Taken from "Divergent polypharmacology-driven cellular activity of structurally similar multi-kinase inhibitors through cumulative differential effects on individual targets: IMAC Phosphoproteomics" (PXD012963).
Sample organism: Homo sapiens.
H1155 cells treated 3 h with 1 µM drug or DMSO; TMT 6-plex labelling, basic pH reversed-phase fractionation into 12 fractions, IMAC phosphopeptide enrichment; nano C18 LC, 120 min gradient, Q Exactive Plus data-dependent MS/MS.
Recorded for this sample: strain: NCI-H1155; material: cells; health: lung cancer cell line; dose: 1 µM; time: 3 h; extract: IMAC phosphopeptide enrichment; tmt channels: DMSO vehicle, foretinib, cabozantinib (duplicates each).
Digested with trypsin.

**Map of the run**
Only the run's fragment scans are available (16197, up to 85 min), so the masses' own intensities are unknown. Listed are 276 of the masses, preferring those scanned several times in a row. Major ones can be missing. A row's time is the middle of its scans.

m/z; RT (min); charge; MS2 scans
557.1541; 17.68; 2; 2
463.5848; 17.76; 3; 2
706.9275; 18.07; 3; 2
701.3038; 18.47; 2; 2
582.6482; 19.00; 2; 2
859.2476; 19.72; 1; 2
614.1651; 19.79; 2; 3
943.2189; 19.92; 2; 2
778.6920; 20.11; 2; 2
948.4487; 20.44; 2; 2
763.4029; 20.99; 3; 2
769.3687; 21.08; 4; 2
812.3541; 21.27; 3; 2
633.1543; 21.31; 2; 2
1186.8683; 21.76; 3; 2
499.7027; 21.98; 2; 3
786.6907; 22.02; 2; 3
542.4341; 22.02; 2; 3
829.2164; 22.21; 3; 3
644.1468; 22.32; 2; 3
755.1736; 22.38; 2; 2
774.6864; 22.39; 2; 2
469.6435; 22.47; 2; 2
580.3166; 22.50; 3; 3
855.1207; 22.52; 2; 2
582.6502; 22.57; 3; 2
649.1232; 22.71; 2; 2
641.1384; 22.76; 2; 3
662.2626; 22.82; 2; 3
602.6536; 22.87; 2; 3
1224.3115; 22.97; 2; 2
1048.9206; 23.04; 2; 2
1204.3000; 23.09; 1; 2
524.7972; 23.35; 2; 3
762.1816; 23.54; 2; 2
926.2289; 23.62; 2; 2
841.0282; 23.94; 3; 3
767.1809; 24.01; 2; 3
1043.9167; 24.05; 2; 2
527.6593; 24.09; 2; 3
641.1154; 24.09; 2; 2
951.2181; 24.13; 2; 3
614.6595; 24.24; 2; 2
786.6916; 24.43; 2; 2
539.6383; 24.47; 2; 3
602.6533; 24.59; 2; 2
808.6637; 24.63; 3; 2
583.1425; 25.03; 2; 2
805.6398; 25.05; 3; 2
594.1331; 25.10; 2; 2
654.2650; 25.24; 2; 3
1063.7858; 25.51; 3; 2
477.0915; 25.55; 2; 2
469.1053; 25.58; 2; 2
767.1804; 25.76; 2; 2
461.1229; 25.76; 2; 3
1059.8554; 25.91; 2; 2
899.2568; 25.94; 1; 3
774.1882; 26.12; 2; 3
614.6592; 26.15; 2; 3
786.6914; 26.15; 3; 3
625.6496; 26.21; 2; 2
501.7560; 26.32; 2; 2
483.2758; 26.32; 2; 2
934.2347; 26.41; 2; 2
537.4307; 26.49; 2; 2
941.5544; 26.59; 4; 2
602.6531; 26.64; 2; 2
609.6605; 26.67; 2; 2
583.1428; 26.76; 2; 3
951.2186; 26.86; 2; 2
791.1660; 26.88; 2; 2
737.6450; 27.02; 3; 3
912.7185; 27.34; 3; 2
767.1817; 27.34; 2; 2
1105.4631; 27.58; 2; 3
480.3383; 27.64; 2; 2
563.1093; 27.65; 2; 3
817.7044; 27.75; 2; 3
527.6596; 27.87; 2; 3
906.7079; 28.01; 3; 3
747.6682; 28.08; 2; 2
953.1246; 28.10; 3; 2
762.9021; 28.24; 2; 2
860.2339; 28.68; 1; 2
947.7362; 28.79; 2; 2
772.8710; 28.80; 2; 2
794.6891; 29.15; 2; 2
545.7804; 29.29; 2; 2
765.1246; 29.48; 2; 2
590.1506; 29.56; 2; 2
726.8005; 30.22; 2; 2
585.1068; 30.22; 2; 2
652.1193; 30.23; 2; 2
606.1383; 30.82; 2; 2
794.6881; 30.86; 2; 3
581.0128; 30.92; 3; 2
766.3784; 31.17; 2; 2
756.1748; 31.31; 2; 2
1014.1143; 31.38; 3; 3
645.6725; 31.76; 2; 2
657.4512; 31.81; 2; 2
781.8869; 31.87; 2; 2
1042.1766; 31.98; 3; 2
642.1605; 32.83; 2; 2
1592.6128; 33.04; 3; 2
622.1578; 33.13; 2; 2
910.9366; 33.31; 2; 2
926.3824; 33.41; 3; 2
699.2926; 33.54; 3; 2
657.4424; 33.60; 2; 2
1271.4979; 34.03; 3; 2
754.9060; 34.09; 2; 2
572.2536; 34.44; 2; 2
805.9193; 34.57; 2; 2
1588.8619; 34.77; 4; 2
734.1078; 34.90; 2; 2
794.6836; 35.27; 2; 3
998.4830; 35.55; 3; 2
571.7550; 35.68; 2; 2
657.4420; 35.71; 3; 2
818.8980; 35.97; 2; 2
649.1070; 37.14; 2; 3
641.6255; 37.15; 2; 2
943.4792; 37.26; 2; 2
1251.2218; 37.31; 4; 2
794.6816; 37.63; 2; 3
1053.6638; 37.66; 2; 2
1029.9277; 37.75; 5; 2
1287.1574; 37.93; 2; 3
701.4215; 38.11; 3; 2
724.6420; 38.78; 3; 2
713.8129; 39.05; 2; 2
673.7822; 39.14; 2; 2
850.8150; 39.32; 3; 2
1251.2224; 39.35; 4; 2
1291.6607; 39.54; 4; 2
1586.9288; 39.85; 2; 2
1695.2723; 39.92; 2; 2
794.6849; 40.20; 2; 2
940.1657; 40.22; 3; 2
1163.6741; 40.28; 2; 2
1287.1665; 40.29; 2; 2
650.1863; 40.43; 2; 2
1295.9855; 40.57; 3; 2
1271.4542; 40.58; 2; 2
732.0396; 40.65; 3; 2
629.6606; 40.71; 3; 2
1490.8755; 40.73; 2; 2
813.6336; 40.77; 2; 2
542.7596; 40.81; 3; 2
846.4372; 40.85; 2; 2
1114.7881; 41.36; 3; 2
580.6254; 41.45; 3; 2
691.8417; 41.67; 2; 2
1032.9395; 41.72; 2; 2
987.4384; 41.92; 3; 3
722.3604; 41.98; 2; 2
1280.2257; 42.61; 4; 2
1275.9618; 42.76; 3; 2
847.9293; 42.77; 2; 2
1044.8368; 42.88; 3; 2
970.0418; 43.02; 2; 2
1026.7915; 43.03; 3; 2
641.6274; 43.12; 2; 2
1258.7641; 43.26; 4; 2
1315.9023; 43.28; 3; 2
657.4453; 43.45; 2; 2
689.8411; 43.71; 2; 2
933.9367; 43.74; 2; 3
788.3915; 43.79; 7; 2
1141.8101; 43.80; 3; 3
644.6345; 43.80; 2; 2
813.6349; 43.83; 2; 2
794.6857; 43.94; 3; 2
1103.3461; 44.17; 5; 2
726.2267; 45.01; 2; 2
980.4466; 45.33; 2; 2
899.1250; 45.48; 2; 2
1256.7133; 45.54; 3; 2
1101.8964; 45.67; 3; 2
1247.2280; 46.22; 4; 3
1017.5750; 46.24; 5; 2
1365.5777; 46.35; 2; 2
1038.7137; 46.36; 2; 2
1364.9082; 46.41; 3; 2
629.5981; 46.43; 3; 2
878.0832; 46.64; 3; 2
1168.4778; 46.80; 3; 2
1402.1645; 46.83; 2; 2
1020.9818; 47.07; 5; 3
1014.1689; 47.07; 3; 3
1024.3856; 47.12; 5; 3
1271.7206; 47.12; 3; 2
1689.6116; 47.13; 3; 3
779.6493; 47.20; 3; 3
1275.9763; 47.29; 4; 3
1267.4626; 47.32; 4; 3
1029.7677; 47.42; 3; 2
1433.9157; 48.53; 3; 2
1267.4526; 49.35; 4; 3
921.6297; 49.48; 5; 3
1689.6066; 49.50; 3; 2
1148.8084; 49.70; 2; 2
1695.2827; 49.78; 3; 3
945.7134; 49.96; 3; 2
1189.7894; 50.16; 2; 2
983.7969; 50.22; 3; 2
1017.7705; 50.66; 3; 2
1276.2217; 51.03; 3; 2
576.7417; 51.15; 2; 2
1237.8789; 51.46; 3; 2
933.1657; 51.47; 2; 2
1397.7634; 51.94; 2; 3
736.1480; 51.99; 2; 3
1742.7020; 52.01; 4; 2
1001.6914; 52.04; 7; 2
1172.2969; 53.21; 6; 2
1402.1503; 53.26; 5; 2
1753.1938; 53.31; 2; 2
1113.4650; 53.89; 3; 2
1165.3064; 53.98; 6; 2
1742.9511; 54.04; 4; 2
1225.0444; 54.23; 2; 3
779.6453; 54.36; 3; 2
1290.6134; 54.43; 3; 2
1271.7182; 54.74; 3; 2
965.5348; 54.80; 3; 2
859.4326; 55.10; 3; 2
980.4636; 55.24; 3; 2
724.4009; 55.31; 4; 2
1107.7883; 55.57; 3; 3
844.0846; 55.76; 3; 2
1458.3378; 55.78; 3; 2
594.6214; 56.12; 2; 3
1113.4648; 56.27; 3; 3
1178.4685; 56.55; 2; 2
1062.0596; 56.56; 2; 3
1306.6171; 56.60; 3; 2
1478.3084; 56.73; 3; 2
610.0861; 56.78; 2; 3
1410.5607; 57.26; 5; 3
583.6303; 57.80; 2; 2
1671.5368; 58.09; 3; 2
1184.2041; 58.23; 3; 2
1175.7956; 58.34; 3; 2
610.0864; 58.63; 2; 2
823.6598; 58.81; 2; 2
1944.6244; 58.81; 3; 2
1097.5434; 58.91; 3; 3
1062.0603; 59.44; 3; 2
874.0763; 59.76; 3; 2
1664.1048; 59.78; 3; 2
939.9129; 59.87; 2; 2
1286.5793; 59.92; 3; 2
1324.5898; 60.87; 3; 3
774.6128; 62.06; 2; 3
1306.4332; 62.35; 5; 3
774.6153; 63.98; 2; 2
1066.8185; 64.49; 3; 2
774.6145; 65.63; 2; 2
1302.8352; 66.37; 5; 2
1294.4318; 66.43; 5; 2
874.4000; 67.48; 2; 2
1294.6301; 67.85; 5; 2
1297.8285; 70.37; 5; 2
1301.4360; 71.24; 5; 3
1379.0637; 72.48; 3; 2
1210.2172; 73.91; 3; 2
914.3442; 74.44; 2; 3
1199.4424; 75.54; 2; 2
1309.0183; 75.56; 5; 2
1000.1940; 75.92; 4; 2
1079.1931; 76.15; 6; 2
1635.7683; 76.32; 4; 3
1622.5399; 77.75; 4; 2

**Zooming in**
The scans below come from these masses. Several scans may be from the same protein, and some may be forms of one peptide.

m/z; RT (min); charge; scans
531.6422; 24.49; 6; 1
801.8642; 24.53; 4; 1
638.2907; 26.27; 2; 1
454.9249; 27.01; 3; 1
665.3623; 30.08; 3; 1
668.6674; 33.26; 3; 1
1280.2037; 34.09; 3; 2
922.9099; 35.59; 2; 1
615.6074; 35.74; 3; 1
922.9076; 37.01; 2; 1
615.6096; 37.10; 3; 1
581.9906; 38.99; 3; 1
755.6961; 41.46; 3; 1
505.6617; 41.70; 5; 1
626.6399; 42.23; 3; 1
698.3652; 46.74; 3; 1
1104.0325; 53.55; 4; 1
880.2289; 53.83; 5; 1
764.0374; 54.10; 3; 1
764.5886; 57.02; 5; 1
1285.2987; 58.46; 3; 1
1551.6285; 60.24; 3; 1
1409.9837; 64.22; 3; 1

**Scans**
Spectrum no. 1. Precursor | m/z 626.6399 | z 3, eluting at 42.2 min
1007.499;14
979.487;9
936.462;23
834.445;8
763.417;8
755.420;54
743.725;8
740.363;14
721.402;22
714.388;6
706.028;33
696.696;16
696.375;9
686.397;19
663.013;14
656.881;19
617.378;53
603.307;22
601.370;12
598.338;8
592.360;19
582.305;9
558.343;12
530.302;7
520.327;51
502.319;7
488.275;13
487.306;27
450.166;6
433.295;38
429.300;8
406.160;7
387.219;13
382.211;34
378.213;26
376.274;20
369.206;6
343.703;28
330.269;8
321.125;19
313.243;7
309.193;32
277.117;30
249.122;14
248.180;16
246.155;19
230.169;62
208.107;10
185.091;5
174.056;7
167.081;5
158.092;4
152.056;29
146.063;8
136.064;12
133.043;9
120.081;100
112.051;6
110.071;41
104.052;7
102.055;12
Best hit: [+42.0106]-MFEEK[+229.1629]ASS[+79.9663]PSGK[+229.1629]
Probability: 0.95
Fragment assignments:
102.055 → immonium E
104.052 → immonium M
120.081 → immonium F
146.063 → a1
174.056 → b1
230.169 → cleaved tag
309.193 → y4^2
321.125 → b2
343.703 → y5-98^2
376.274 → y1
387.219 → y6-98^2
406.160 → int(FEE)
433.295 → y2
450.166 → b3
502.319 → y3-18
520.327 → y3
558.343 → int(EK[+229.1629]A)
601.370 → y8-98^2
617.378 → y4
686.397 → y5-98
763.417 → int(FEEK[+229.1629])
936.462 → b5
1007.499 → b6

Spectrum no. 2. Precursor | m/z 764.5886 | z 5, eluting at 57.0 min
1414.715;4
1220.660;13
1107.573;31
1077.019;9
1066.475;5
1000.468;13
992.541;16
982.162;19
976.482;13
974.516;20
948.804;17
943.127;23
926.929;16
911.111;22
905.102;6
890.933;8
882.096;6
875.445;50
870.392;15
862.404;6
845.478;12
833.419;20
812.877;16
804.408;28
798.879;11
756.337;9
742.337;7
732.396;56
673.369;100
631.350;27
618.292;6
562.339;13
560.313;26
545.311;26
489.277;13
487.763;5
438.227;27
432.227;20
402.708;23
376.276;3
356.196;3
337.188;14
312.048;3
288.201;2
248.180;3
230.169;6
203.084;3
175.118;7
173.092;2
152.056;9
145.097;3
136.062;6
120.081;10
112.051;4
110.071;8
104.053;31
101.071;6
Best hit: [+229.1629]-SDLQMAVLSFEK[+229.1629]DDDHNGHIDFITAASNLR via the M+1 peak
Probability: 0.90
Competing matches: [+229.1629]-SDLQMAVLSFEK[+229.1629]DDDHN[+0.9840]GHIDFITAASNLR (confidence 0.05)
The extra dalton could be deamidation or an isotope peak.
Fragment assignments (best match):
101.071 → immonium Q
104.053 → immonium M
110.071 → immonium H
120.081 → immonium F
145.097 → int(TA-28)
173.092 → int(TA)
175.118 → y1
203.084 → int(MA)
230.169 → cleaved tag
288.201 → y2
432.227 → b2
489.277 → y4
545.311 → b3
560.313 → y5
631.350 → y6
673.369 → b4
732.396 → y7
804.408 → b5
833.419 → y15^2
845.478 → y8
875.445 → b6
882.096 → y21^3
890.933 → y16^2
911.111 → y22^3
948.804 → y23^3
974.516 → b7
992.541 → y9
1107.573 → y10
1220.660 → y11

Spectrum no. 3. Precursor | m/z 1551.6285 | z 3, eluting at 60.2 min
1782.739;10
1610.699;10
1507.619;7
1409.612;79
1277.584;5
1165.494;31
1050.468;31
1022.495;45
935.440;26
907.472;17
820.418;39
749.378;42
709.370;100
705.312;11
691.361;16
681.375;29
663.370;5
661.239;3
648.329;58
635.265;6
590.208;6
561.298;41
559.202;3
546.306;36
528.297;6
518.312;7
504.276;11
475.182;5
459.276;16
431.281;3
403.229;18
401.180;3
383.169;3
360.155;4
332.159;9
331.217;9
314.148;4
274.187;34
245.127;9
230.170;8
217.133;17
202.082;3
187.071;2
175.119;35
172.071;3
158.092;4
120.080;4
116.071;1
Best hit: [+229.1629]-TQSYPTDWS[+79.9663]DDESNNPFSSTDAN[+0.9840]GDSNPFDDDATSGTEVR via the M+1 peak
Probability: 0.30
Competing matches: [+229.1629]-TQSYPTDWS[+79.9663]DDESNNPFSSTDANGDSNPFDDDATSGTEVR via the M+2 peak (confidence 0.20); [+229.1629]-TQSYPTDWSDDESNNPFS[+79.9663]STDANGDSNPFDDDATSGTEVR via the M+2 peak (confidence 0.10); [+229.1629]-TQSYPTDWSDDESNNPFSS[+79.9663]TDANGDSNPFDDDATSGTEVR via the M+2 peak (confidence 0.10)
Fragment assignments (best match):
120.080 → immonium F
158.092 → y1-17
175.119 → y1
187.071 → int(DA)
202.082 → int(SN)
217.133 → int(PF-28)
230.170 → cleaved tag
245.127 → int(PF)
274.187 → y2
314.148 → int(PFS-18)
331.217 → b1
332.159 → int(PFS)
360.155 → int(PFD)
403.229 → y3
431.281 → a2
459.276 → b2
475.182 → int(PFDD)
504.276 → y4
518.312 → a3
528.297 → b3-18
546.306 → b3
561.298 → y5
590.208 → int(PFDDD)
635.265 → int(PFSSTD)
648.329 → y6
681.375 → a4
691.361 → b4-18
705.312 → y13^2
709.370 → b4
749.378 → y7
820.418 → y8
907.472 → b6
935.440 → y9
1022.495 → b7
1050.468 → y10
1165.494 → y11
1409.612 → y13
1610.699 → y15
1782.739 → y17

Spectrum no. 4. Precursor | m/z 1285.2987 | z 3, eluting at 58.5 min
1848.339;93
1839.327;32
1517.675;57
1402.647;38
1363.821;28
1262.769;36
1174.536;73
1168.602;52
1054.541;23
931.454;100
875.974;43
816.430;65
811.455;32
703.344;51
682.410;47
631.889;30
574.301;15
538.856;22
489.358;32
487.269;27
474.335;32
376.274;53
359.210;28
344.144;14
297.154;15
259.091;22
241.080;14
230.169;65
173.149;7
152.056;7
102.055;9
Best hit: [+229.1629]-EQSELDQDLDDVEEVEEEETGEETK[+229.1629]LK[+229.1629] via the M+1 peak
Probability: 0.99
Fragment assignments:
102.055 → immonium E
230.169 → cleaved tag
241.080 → int(EE-18)
259.091 → int(EE)
344.144 → int(DLD)
359.210 → b1
376.274 → y1
474.335 → y4^2
487.269 → b2
489.358 → y2
538.856 → y5^2
574.301 → b3
631.889 → y7^2
682.410 → y8^2
703.344 → b4
811.455 → y10^2
816.430 → b5
875.974 → y11^2
931.454 → b6
1054.541 → y14^2
1168.602 → y16^2
1174.536 → b8
1262.769 → y7
1363.821 → y8
1402.647 → b10
1517.675 → b11

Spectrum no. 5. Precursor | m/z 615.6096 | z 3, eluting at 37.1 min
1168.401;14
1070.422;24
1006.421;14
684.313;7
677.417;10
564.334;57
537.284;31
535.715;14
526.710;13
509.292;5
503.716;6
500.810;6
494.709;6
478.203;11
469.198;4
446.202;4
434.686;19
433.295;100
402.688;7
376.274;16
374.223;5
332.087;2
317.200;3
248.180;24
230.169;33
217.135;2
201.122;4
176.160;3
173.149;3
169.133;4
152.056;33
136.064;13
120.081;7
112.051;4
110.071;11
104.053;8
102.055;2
Best hit: [+229.1629]-SGYM[+15.9949]S[+79.9663]DSDLMGK[+229.1629]
Probability: 0.90
Competing matches: [+229.1629]-SGYM[+15.9949]SDS[+79.9663]DLMGK[+229.1629] (confidence 0.10)
The peaks do not settle the modification site.
Fragment assignments (best match):
104.053 → immonium M
230.169 → cleaved tag
317.200 → b1
374.223 → b2
376.274 → y1
433.295 → y2
509.292 → a3
537.284 → b3
564.334 → y3
677.417 → y4
684.313 → b4
1070.422 → b8-98
1168.401 → b8

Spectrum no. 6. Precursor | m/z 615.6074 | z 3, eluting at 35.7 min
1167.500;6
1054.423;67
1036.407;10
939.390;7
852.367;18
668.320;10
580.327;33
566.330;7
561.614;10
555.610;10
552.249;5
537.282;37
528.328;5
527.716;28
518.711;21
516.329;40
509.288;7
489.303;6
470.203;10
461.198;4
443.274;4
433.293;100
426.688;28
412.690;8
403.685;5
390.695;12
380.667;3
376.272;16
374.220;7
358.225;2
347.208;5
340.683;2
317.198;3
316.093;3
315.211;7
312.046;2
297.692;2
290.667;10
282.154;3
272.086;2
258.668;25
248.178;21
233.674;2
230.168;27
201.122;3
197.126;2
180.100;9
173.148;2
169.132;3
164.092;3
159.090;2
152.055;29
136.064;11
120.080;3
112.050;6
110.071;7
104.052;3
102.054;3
Same precursor as scan 5. A modification may sit on another residue here, which would move the fragments between the two sites. Shared peaks include scan 5's b1, b2, b3, y1 and y2.
Best hit: [+229.1629]-SGYMS[+79.9663]DSDLM[+15.9949]GK[+229.1629]
Probability: 0.95
Fragment assignments:
104.052 → immonium M
230.168 → cleaved tag
258.668 → y3-64^2
282.154 → y3-17^2
290.667 → y3^2
315.211 → y4-64^2
317.198 → b1
347.208 → y4^2
374.220 → b2
376.272 → y1
433.293 → y2
509.288 → a3
516.329 → y3-64
537.282 → b3
580.327 → y3
668.320 → b4
852.367 → b6-98
939.390 → b7-98
1054.423 → b8-98
1167.500 → b9-98

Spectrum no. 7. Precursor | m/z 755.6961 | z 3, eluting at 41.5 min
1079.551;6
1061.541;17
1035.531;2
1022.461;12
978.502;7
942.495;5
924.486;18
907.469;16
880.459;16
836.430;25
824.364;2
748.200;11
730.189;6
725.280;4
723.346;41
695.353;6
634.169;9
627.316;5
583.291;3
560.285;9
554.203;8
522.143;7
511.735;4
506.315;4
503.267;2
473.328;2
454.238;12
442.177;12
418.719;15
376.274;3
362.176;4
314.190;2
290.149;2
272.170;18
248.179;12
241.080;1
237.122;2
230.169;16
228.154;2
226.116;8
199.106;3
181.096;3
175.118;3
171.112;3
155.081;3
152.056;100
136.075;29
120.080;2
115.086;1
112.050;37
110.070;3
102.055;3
Best hit: [+229.1629]-GSEGYLAATYPTVGQTS[+79.9663]PR via the M+1 peak
Probability: 0.90
Competing matches: [+229.1629]-GSEGYLAATYPTVGQT[+79.9663]SPR via the M+1 peak (confidence 0.05)
The peaks do not settle the modification site.
Fragment assignments (best match):
102.055 → immonium E
136.075 → immonium Y
175.118 → y1
230.169 → cleaved tag
272.170 → y2
503.267 → b3
511.735 → y9^2
560.285 → b4
627.316 → y6-98
695.353 → a5
723.346 → b5
824.364 → y7
836.430 → b6
907.469 → b7
924.486 → y9-98
978.502 → b8
1022.461 → y9
1061.541 → b9-18
1079.551 → b9

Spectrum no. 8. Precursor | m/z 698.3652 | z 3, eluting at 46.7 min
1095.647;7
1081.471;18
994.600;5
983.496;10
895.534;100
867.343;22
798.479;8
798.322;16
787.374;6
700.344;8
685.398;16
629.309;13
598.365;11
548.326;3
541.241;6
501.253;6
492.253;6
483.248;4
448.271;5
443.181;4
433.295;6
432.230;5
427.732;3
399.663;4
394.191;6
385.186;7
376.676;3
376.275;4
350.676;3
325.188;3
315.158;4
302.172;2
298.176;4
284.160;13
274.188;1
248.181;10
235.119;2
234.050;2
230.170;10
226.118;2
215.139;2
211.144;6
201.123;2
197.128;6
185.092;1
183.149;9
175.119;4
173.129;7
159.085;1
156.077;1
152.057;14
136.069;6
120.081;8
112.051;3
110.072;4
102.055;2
Best hit: [+229.1629]-SDS[+79.9663]QASLTVPLSPQVVR
Probability: 0.98
Fragment assignments:
173.129 → int(SL-28)
175.119 → y1
183.149 → int(PL-28)
185.092 → int(SP)
197.128 → int(VP)
201.123 → int(SL)
211.144 → int(PL)
215.139 → int(LT)
226.118 → int(PQ)
230.170 → cleaved tag
274.188 → y2
284.160 → int(SLT-18)
298.176 → int(TVP)
302.172 → int(SLT)
325.188 → int(PQV)
432.230 → b2
448.271 → y8^2
501.253 → b3-98
548.326 → y10^2
598.365 → y5
629.309 → b4-98
685.398 → y6
700.344 → b5-98
787.374 → b6-98
798.322 → b5
798.479 → y7
867.343 → b6-18
895.534 → y8
994.600 → y9
1081.471 → b8-18
1095.647 → y10

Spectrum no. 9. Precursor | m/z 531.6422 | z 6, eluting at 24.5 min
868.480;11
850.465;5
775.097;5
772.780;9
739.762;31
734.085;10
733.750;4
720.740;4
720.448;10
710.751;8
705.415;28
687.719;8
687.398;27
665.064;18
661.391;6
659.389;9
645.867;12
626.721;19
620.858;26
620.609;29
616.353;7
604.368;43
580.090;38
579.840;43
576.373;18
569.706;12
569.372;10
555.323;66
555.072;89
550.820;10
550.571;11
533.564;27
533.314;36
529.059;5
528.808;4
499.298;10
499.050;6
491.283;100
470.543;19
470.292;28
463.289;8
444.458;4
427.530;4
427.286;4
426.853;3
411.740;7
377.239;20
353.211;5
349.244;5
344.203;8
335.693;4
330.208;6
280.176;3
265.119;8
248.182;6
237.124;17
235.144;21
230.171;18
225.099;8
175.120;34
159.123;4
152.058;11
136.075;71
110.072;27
Best hit: [+229.1629]-FNLTYVSHDGDDK[+229.1629]K[+229.1629]RPVIVHR via the M+1 peak
Probability: 0.99
Fragment assignments:
110.072 → immonium H
136.075 → immonium Y
175.120 → y1
225.099 → int(SH)
230.171 → cleaved tag
237.124 → int(TY-28)
265.119 → int(TY)
349.244 → a1
377.239 → b1
463.289 → a2
491.283 → b2
569.372 → y10^3
569.706 → y10^3 iso1
576.373 → a3
604.368 → b3
626.721 → y12^3
665.064 → y13^3
687.398 → b4-18
705.415 → b4
710.751 → y14^3
720.448 → y6
739.762 → y15^3
772.780 → y16^3
850.465 → b5-18
868.480 → b5

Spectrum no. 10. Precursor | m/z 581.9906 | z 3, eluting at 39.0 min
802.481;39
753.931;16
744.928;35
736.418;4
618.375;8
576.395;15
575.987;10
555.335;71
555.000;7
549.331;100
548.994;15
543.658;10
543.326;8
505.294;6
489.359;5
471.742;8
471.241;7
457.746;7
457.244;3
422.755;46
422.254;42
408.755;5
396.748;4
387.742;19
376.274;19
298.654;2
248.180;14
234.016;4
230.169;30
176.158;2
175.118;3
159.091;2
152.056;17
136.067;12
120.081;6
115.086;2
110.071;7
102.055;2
Best hit: [+229.1629]-FQLRS[+79.9663]PESLK[+229.1629] via the M+1 peak
Probability: 0.99
Fragment assignments:
102.055 → immonium E
120.081 → immonium F
230.169 → cleaved tag
376.274 → y1
387.742 → b4^2
422.254 → b5-98^2
422.755 → b5-98^2 iso1
471.241 → b5^2
471.742 → b5^2 iso1
489.359 → y2
505.294 → b2
548.994 → precursor-98^3
549.331 → precursor-98^3 iso1
618.375 → b3
802.481 → y5

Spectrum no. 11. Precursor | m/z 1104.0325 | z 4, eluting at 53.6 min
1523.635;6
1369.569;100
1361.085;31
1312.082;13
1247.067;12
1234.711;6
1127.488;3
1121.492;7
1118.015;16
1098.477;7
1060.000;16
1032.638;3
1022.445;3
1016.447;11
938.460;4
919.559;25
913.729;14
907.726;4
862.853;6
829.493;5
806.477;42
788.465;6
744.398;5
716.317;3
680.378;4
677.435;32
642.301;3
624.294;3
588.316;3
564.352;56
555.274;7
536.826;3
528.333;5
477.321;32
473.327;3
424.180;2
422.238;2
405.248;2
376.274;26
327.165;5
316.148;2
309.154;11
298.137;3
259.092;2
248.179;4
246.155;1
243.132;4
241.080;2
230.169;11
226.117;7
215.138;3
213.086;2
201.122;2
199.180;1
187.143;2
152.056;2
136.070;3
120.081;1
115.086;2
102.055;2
Best hit: [+229.1629]-RK[+229.1629]EAEGTEEGGEEEDDEEM[+15.9949]DPQTIDSLIELSTK[+229.1629]
Probability: 0.90
Fragment assignments:
102.055 → immonium E
230.169 → cleaved tag
298.137 → int(IDS-18)
309.154 → int(PQT-18)
316.148 → int(IDS)
327.165 → int(PQT)
376.274 → y1
477.321 → y2
536.826 → b5^2
555.274 → int(PQTID)
564.352 → y3
642.301 → int(PQTIDS)
677.435 → y4
680.378 → b8^2
788.465 → y5-18
806.477 → y5
919.559 → y6
1032.638 → y7
1234.711 → y9

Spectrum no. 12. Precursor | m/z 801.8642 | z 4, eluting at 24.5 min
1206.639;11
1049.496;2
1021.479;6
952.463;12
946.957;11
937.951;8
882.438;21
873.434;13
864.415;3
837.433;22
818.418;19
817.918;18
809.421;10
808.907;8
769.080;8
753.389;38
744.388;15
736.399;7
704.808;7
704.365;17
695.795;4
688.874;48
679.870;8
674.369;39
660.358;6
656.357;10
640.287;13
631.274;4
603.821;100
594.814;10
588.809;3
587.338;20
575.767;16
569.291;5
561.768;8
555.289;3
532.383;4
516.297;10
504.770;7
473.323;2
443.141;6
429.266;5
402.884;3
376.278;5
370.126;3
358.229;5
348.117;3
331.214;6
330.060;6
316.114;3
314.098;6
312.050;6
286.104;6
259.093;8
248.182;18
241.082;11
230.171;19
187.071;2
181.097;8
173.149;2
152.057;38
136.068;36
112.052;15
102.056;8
Best hit: [+229.1629]-QASASYDS[+79.9663]EEEEEGLPM[+15.9949]SYDEK[+229.1629]R
Probability: 0.85
Competing matches: [+229.1629]-QASASYDSEEEEEGLPM[+15.9949]S[+79.9663]YDEK[+229.1629]R (confidence 0.05)
The peaks do not settle the modification site.
Fragment assignments (best match):
102.056 → immonium E
230.171 → cleaved tag
331.214 → y3^2
358.229 → b1
429.266 → b2
504.770 → y6-18^2
516.297 → b3
532.383 → y2
587.338 → b4
656.357 → b5-18
674.369 → b5
837.433 → b6
952.463 → b7
1021.479 → b8-98
1206.639 → y8-64

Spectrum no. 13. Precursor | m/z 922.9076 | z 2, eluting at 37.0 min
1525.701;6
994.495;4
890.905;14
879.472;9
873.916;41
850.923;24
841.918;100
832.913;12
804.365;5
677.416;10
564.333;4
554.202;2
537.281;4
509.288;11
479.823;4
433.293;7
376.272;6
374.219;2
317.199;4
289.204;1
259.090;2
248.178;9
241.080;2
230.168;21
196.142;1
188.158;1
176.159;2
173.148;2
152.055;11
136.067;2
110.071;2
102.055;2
Same neutral mass as scan 6, in a different charge state. A modification may sit on another residue here, which would move the fragments between the two sites. Shared peaks include that scan's b1, b2, b3, y1 and y2.
Best hit: [+229.1629]-SGYM[+15.9949]S[+79.9663]DSDLMGK[+229.1629]
Probability: 0.98
Fragment assignments:
230.168 → cleaved tag
289.204 → a1
317.199 → b1
374.219 → b2
376.272 → y1
433.293 → y2
509.288 → a3
537.281 → b3
564.333 → y3
677.416 → y4
873.916 → precursor-98^2
879.472 → y6
890.905 → precursor-64^2
994.495 → y7

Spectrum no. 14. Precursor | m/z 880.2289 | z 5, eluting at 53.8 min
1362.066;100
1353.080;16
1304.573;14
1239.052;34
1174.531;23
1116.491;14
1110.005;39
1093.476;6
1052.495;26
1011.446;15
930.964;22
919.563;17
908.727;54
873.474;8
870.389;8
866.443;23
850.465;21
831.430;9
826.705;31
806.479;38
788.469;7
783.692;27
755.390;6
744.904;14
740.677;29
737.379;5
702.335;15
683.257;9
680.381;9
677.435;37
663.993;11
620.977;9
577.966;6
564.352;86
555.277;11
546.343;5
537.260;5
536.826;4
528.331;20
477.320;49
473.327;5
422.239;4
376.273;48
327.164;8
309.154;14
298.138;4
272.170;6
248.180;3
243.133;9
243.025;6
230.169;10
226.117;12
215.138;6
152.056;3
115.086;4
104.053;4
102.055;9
Compared with scan 11, this peptide measures about 15.99 Da lighter. Recurring here: scan 11's b5^2, b8^2, y1, y2, y3, y4, y5 and y6.
Best hit: [+229.1629]-RK[+229.1629]EAEGTEEGGEEEDDEEMDPQTIDSLIELSTK[+229.1629]
Probability: 0.99
Fragment assignments:
102.055 → immonium E
104.053 → immonium M
215.138 → int(TI)
226.117 → int(PQ)
230.169 → cleaved tag
243.133 → int(IE)
309.154 → int(PQT-18)
327.164 → int(PQT)
376.273 → y1
477.320 → y2
536.826 → b5^2
546.343 → y3-18
555.277 → int(PQTID)
564.352 → y3
577.966 → b12^3
620.977 → b13^3
663.993 → b14^3
677.435 → y4
680.381 → b8^2
702.335 → b15^3
740.677 → b16^3
744.904 → b9^2
783.692 → b17^3
788.469 → y5-18
806.479 → y5
826.705 → b18^3
866.443 → b12^2
870.389 → b19^3
908.727 → b20^3
919.563 → y6
930.964 → b13^2
1093.476 → b25^3

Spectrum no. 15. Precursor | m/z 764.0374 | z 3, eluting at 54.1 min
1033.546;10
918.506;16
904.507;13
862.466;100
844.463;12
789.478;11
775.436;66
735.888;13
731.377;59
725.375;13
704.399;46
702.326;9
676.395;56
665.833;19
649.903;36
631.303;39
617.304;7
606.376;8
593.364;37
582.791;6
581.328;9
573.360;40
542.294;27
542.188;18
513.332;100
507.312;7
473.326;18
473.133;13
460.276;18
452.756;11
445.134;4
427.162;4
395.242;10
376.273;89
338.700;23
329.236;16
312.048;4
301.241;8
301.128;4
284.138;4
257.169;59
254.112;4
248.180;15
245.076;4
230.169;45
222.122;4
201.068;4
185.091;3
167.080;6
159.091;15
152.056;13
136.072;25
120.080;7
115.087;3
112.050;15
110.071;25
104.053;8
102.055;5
Best hit: [+229.1629]-VMLMASPS[+79.9663]MEDLYHK[+229.1629]
Probability: 0.99
Fragment assignments:
102.055 → immonium E
104.053 → immonium M
110.071 → immonium H
167.080 → int(SP-18)
185.091 → int(SP)
230.169 → cleaved tag
245.076 → int(ED)
257.169 → y2^2
301.128 → int(YH)
301.241 → a1
329.236 → b1
338.700 → y3^2
376.273 → y1
395.242 → y4^2
452.756 → y5^2
460.276 → b2
513.332 → y2
573.360 → b3
582.791 → y7^2
617.304 → y8-98^2
665.833 → y9-98^2
676.395 → y3
704.399 → b4
731.377 → precursor-98^3
775.436 → b5
789.478 → y4
844.463 → b6-18
862.466 → b6
904.507 → y5
1033.546 → y6

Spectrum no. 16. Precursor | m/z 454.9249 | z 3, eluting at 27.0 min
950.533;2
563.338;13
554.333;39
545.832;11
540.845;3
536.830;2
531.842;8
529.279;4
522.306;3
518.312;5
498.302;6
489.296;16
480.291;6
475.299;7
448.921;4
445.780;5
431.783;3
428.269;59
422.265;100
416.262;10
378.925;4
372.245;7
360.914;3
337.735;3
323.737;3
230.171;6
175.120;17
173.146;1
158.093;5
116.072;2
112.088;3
Best hit: not identified

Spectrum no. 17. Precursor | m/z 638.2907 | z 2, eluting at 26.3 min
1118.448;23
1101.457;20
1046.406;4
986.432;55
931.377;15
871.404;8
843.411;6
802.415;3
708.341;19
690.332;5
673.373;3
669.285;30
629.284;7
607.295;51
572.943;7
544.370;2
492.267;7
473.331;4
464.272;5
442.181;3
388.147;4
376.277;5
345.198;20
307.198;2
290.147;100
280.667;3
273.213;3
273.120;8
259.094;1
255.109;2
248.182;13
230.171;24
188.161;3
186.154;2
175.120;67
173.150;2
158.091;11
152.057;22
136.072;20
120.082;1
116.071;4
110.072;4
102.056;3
Best hit: [+229.1629]-DFDTYDDR
Probability: 0.99
Fragment assignments:
120.082 → immonium F
158.091 → y1-17
175.120 → y1
230.171 → cleaved tag
273.120 → y2-17
290.147 → y2
345.198 → b1
388.147 → y3-17
464.272 → a2
492.267 → b2
607.295 → b3
629.284 → precursor-18^2
669.285 → y5
690.332 → b4-18
708.341 → b4
843.411 → a5
871.404 → b5
931.377 → y7
986.432 → b6
1101.457 → b7

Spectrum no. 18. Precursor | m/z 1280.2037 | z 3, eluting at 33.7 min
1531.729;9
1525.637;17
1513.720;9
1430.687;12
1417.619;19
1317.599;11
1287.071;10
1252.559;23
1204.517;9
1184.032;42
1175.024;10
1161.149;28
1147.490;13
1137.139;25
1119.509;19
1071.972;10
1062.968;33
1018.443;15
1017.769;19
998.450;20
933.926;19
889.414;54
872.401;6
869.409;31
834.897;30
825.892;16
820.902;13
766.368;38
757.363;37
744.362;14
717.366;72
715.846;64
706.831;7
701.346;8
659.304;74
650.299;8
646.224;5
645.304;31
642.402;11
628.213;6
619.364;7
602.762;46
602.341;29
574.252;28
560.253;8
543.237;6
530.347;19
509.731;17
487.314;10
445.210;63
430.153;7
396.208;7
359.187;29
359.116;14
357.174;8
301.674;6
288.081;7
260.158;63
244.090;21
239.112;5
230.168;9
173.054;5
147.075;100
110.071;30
Best hit: [+229.1629]-TRDDGDEEGLLTHS[+79.9663]EEELEHSQDTDADDGALQ via the M+2 peak
Probability: 0.98
Fragment assignments:
110.071 → immonium H
147.075 → y1
173.054 → int(DG)
230.168 → cleaved tag
239.112 → int(TH)
244.090 → int(QD)
260.158 → y2
288.081 → int(DDG)
301.674 → b3^2
357.174 → int(DGAL)
359.116 → int(ADDG)
359.187 → b4^2
445.210 → b6^2
487.314 → b2
509.731 → b7^2
574.252 → b8^2
602.341 → b3
602.762 → b9^2
650.299 → b10-18^2
659.304 → b10^2
715.846 → b11^2
717.366 → b4
757.363 → b5-17
766.368 → b12^2
825.892 → b13-18^2
834.897 → b13^2
869.409 → b14-98^2
889.414 → b6
933.926 → b15-98^2
998.450 → b16-98^2
1062.968 → b17-98^2
1119.509 → b18-98^2
1147.490 → b8
1184.032 → b19-98^2
1204.517 → b9
1252.559 → b20-98^2
1317.599 → b10
1417.619 → b23-98^2
1430.687 → b11
1513.720 → b12-18
1531.729 → b12

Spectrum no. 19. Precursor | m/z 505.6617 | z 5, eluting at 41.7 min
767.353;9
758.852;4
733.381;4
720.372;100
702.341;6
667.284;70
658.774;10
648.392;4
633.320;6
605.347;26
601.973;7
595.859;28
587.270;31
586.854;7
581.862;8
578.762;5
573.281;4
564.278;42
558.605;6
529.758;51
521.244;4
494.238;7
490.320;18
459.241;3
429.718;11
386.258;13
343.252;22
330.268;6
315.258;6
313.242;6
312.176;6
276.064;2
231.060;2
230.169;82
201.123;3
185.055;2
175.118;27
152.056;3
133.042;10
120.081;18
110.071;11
Best hit: [+229.1629]-LFDDLK[+229.1629]C[+57.0215]DAERENFHR via the M+1 peak
Probability: 0.99
Fragment assignments:
110.071 → immonium H
120.081 → immonium F
133.042 → immonium C(cam)
175.118 → y1
230.169 → cleaved tag
231.060 → int(DD)
276.064 → int(C[+57.0215]D)
312.176 → y2
315.258 → a1
343.252 → b1
429.718 → y6^2
459.241 → y3
490.320 → b2
494.238 → y7^2
521.244 → y8-17^2
529.758 → y8^2
564.278 → y11^3
573.281 → y4
578.762 → y9-17^2
586.854 → b6-18^2
587.270 → y9^2
595.859 → b6^2
601.973 → y12^3
605.347 → b3
633.320 → int(K[+229.1629]C[+57.0215]D)
658.774 → y10-17^2
667.284 → y10^2
720.372 → b4
733.381 → b8^2

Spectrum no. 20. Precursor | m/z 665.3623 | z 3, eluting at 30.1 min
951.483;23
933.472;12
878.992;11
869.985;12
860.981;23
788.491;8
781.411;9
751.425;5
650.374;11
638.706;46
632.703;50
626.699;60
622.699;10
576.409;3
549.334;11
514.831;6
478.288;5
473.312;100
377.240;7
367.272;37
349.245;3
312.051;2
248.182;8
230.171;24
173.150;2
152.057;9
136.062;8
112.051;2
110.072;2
Best hit: [+229.1629]-FTATMST[+79.9663]PDK[+229.1629]K[+229.1629]
Probability: 0.95
Fragment assignments:
230.171 → cleaved tag
349.245 → a1
367.272 → y2^2
377.240 → b1
473.312 → y4^2
478.288 → b2
514.831 → y5-98^2
632.703 → precursor-98^3
650.374 → b4
781.411 → b5
951.483 → b7-98

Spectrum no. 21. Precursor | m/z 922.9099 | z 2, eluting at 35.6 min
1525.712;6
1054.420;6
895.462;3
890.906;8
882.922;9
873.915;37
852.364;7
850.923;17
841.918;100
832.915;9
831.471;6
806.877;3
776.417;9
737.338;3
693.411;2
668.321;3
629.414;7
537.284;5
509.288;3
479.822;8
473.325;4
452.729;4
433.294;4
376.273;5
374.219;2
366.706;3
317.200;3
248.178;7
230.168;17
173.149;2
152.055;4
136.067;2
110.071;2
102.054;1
Same neutral mass as scan 5, in a different charge state, but 2 min earlier. A modification may sit on another residue here, which would move the fragments between the two sites. Shared peaks include scan 5's b1, b2, b3, y1 and y2.
Best hit: [+229.1629]-SGYMS[+79.9663]DSDLM[+15.9949]GK[+229.1629]
Probability: 0.98
Fragment assignments:
230.168 → cleaved tag
317.200 → b1
374.219 → b2
376.273 → y1
433.294 → y2
509.288 → a3
537.284 → b3
629.414 → y4-64
668.321 → b4
693.411 → y4
737.338 → b5-98
831.471 → y6-64
852.364 → b6-98
873.915 → precursor-98^2
890.906 → precursor-64^2
895.462 → y6
1054.420 → b8-98

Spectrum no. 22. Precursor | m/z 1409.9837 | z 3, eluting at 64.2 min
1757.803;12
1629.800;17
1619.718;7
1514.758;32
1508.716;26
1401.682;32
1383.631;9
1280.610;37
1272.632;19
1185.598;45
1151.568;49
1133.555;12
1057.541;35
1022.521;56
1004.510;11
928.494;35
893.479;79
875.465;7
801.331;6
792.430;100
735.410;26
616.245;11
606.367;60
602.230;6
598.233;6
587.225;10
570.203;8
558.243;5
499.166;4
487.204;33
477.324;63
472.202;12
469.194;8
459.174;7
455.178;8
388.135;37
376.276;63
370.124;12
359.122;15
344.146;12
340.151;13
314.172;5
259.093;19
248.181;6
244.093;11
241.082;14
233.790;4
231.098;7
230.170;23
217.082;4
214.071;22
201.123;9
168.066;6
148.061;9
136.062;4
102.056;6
Best hit: [+42.0106]-M[+15.9949]ADIDNK[+229.1629]EQSELDQDLDDVEEVEEEETGEETK[+229.1629]
Probability: 0.90
Fragment assignments:
102.056 → immonium E
217.082 → int(SE)
230.170 → cleaved tag
231.098 → int(ET)
241.082 → int(EE-18)
244.093 → int(DQ)
259.093 → int(EE)
344.146 → int(DID)
359.122 → int(DQD)
370.124 → int(EEE-18)
376.276 → y1
388.135 → int(EEE)
459.174 → int(DLDD)
472.202 → int(LDQD)
477.324 → y2
487.204 → int(EEVE)
606.367 → y3
735.410 → y4
792.430 → y5
875.465 → y6-18
893.479 → y6
1004.510 → y7-18
1022.521 → y7
1133.555 → y8-18
1151.568 → y8
1280.610 → y9
1508.716 → y11

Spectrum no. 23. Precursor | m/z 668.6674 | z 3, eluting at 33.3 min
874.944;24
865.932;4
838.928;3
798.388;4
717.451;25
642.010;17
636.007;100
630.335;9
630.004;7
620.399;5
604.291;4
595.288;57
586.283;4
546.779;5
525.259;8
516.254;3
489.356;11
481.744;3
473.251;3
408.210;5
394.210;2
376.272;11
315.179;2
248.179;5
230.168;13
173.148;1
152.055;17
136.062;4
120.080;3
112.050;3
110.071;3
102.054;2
Best hit: [+229.1629]-QDRGEFSAS[+79.9663]PMLK[+229.1629]
Probability: 0.80
Competing matches: [+229.1629]-QDRGEFS[+79.9663]ASPMLK[+229.1629] (confidence 0.20)
The peaks do not settle the modification site.
Fragment assignments (best match):
102.054 → immonium E
120.080 → immonium F
230.168 → cleaved tag
315.179 → b3^2
376.272 → y1
408.210 → b5^2
473.251 → b2
481.744 → b6^2
489.356 → y2
516.254 → b7-18^2
525.259 → b7^2
586.283 → y8-18^2
595.288 → y8^2
620.399 → y3
636.007 → precursor-98^3
717.451 → y4
798.388 → b5-17

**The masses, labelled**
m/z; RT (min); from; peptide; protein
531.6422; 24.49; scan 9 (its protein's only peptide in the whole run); [+229.1629]-FNLTYVSHDGDDK[+229.1629]K[+229.1629]RPVIVHR via the M+1 peak; TARS1 (rests on one peptide)
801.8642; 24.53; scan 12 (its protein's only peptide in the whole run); [+229.1629]-QASASYDS[+79.9663]EEEEEGLPM[+15.9949]SYDEK[+229.1629]R (site uncertain); BRD3 (rests on one peptide)
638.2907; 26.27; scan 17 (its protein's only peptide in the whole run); [+229.1629]-DFDTYDDR; EIF4H (rests on one peptide)
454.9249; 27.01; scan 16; unlabelled; -
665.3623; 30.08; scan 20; [+229.1629]-FTATMST[+79.9663]PDK[+229.1629]K[+229.1629]; LIN9
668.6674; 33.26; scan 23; [+229.1629]-QDRGEFSAS[+79.9663]PMLK[+229.1629] (site uncertain); SRRM2
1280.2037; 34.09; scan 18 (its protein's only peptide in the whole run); [+229.1629]-TRDDGDEEGLLTHS[+79.9663]EEELEHSQDTDADDGALQ via the M+2 peak; RALY (rests on one peptide)
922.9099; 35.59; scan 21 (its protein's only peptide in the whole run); [+229.1629]-SGYMS[+79.9663]DSDLM[+15.9949]GK[+229.1629]; NAV1 (rests on one peptide)
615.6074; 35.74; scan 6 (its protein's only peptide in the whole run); [+229.1629]-SGYMS[+79.9663]DSDLM[+15.9949]GK[+229.1629]; NAV1 (rests on one peptide)
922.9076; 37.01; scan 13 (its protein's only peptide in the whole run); [+229.1629]-SGYM[+15.9949]S[+79.9663]DSDLMGK[+229.1629]; NAV1 (rests on one peptide)
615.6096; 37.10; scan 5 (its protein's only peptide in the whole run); [+229.1629]-SGYM[+15.9949]S[+79.9663]DSDLMGK[+229.1629] (site uncertain); NAV1 (rests on one peptide)
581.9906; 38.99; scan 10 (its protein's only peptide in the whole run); [+229.1629]-FQLRS[+79.9663]PESLK[+229.1629] via the M+1 peak; UBR5 (rests on one peptide)
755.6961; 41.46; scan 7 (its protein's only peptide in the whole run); [+229.1629]-GSEGYLAATYPTVGQTS[+79.9663]PR via the M+1 peak (site uncertain); NF1 (rests on one peptide)
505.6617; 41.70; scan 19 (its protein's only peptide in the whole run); [+229.1629]-LFDDLK[+229.1629]C[+57.0215]DAERENFHR via the M+1 peak; UNC45A (rests on one peptide)
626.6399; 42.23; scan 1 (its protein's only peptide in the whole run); [+42.0106]-MFEEK[+229.1629]ASS[+79.9663]PSGK[+229.1629]; TARS1 (rests on one peptide)
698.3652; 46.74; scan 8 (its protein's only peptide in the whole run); [+229.1629]-SDS[+79.9663]QASLTVPLSPQVVR; SMCR8 (rests on one peptide)
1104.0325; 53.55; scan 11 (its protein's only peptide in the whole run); [+229.1629]-RK[+229.1629]EAEGTEEGGEEEDDEEM[+15.9949]DPQTIDSLIELSTK[+229.1629]; VGF (rests on one peptide)
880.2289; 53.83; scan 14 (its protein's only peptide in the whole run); [+229.1629]-RK[+229.1629]EAEGTEEGGEEEDDEEMDPQTIDSLIELSTK[+229.1629]; VGF (rests on one peptide)
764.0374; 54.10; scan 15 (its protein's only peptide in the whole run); [+229.1629]-VMLMASPS[+79.9663]MEDLYHK[+229.1629]; CCAR1 (rests on one peptide)
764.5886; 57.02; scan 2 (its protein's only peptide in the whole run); [+229.1629]-SDLQMAVLSFEK[+229.1629]DDDHNGHIDFITAASNLR via the M+1 peak; UBA6 (rests on one peptide)
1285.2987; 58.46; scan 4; [+229.1629]-EQSELDQDLDDVEEVEEEETGEETK[+229.1629]LK[+229.1629] via the M+1 peak; NAP1L1
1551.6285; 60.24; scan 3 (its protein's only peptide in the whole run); [+229.1629]-TQSYPTDWS[+79.9663]DDESNNPFSSTDAN[+0.9840]GDSNPFDDDATSGTEVR via the M+1 peak (only a guess); PACSIN2, if the peptide is right (rests on one peptide)
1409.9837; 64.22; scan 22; [+42.0106]-M[+15.9949]ADIDNK[+229.1629]EQSELDQDLDDVEEVEEEETGEETK[+229.1629]; NAP1L1

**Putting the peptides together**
- Scans 1 and 9: 2 peptides of Threonine--tRNA ligase 1, cytoplasmic (TARS1, P26639). These scans cover residues 1-12 and 571-591 of its 723 residues.
- Scans 4 and 22: 2 peptides of Nucleosome assembly protein 1-like 1 (NAP1L1, P55209). These scans cover residues 1-34 of its 391 residues.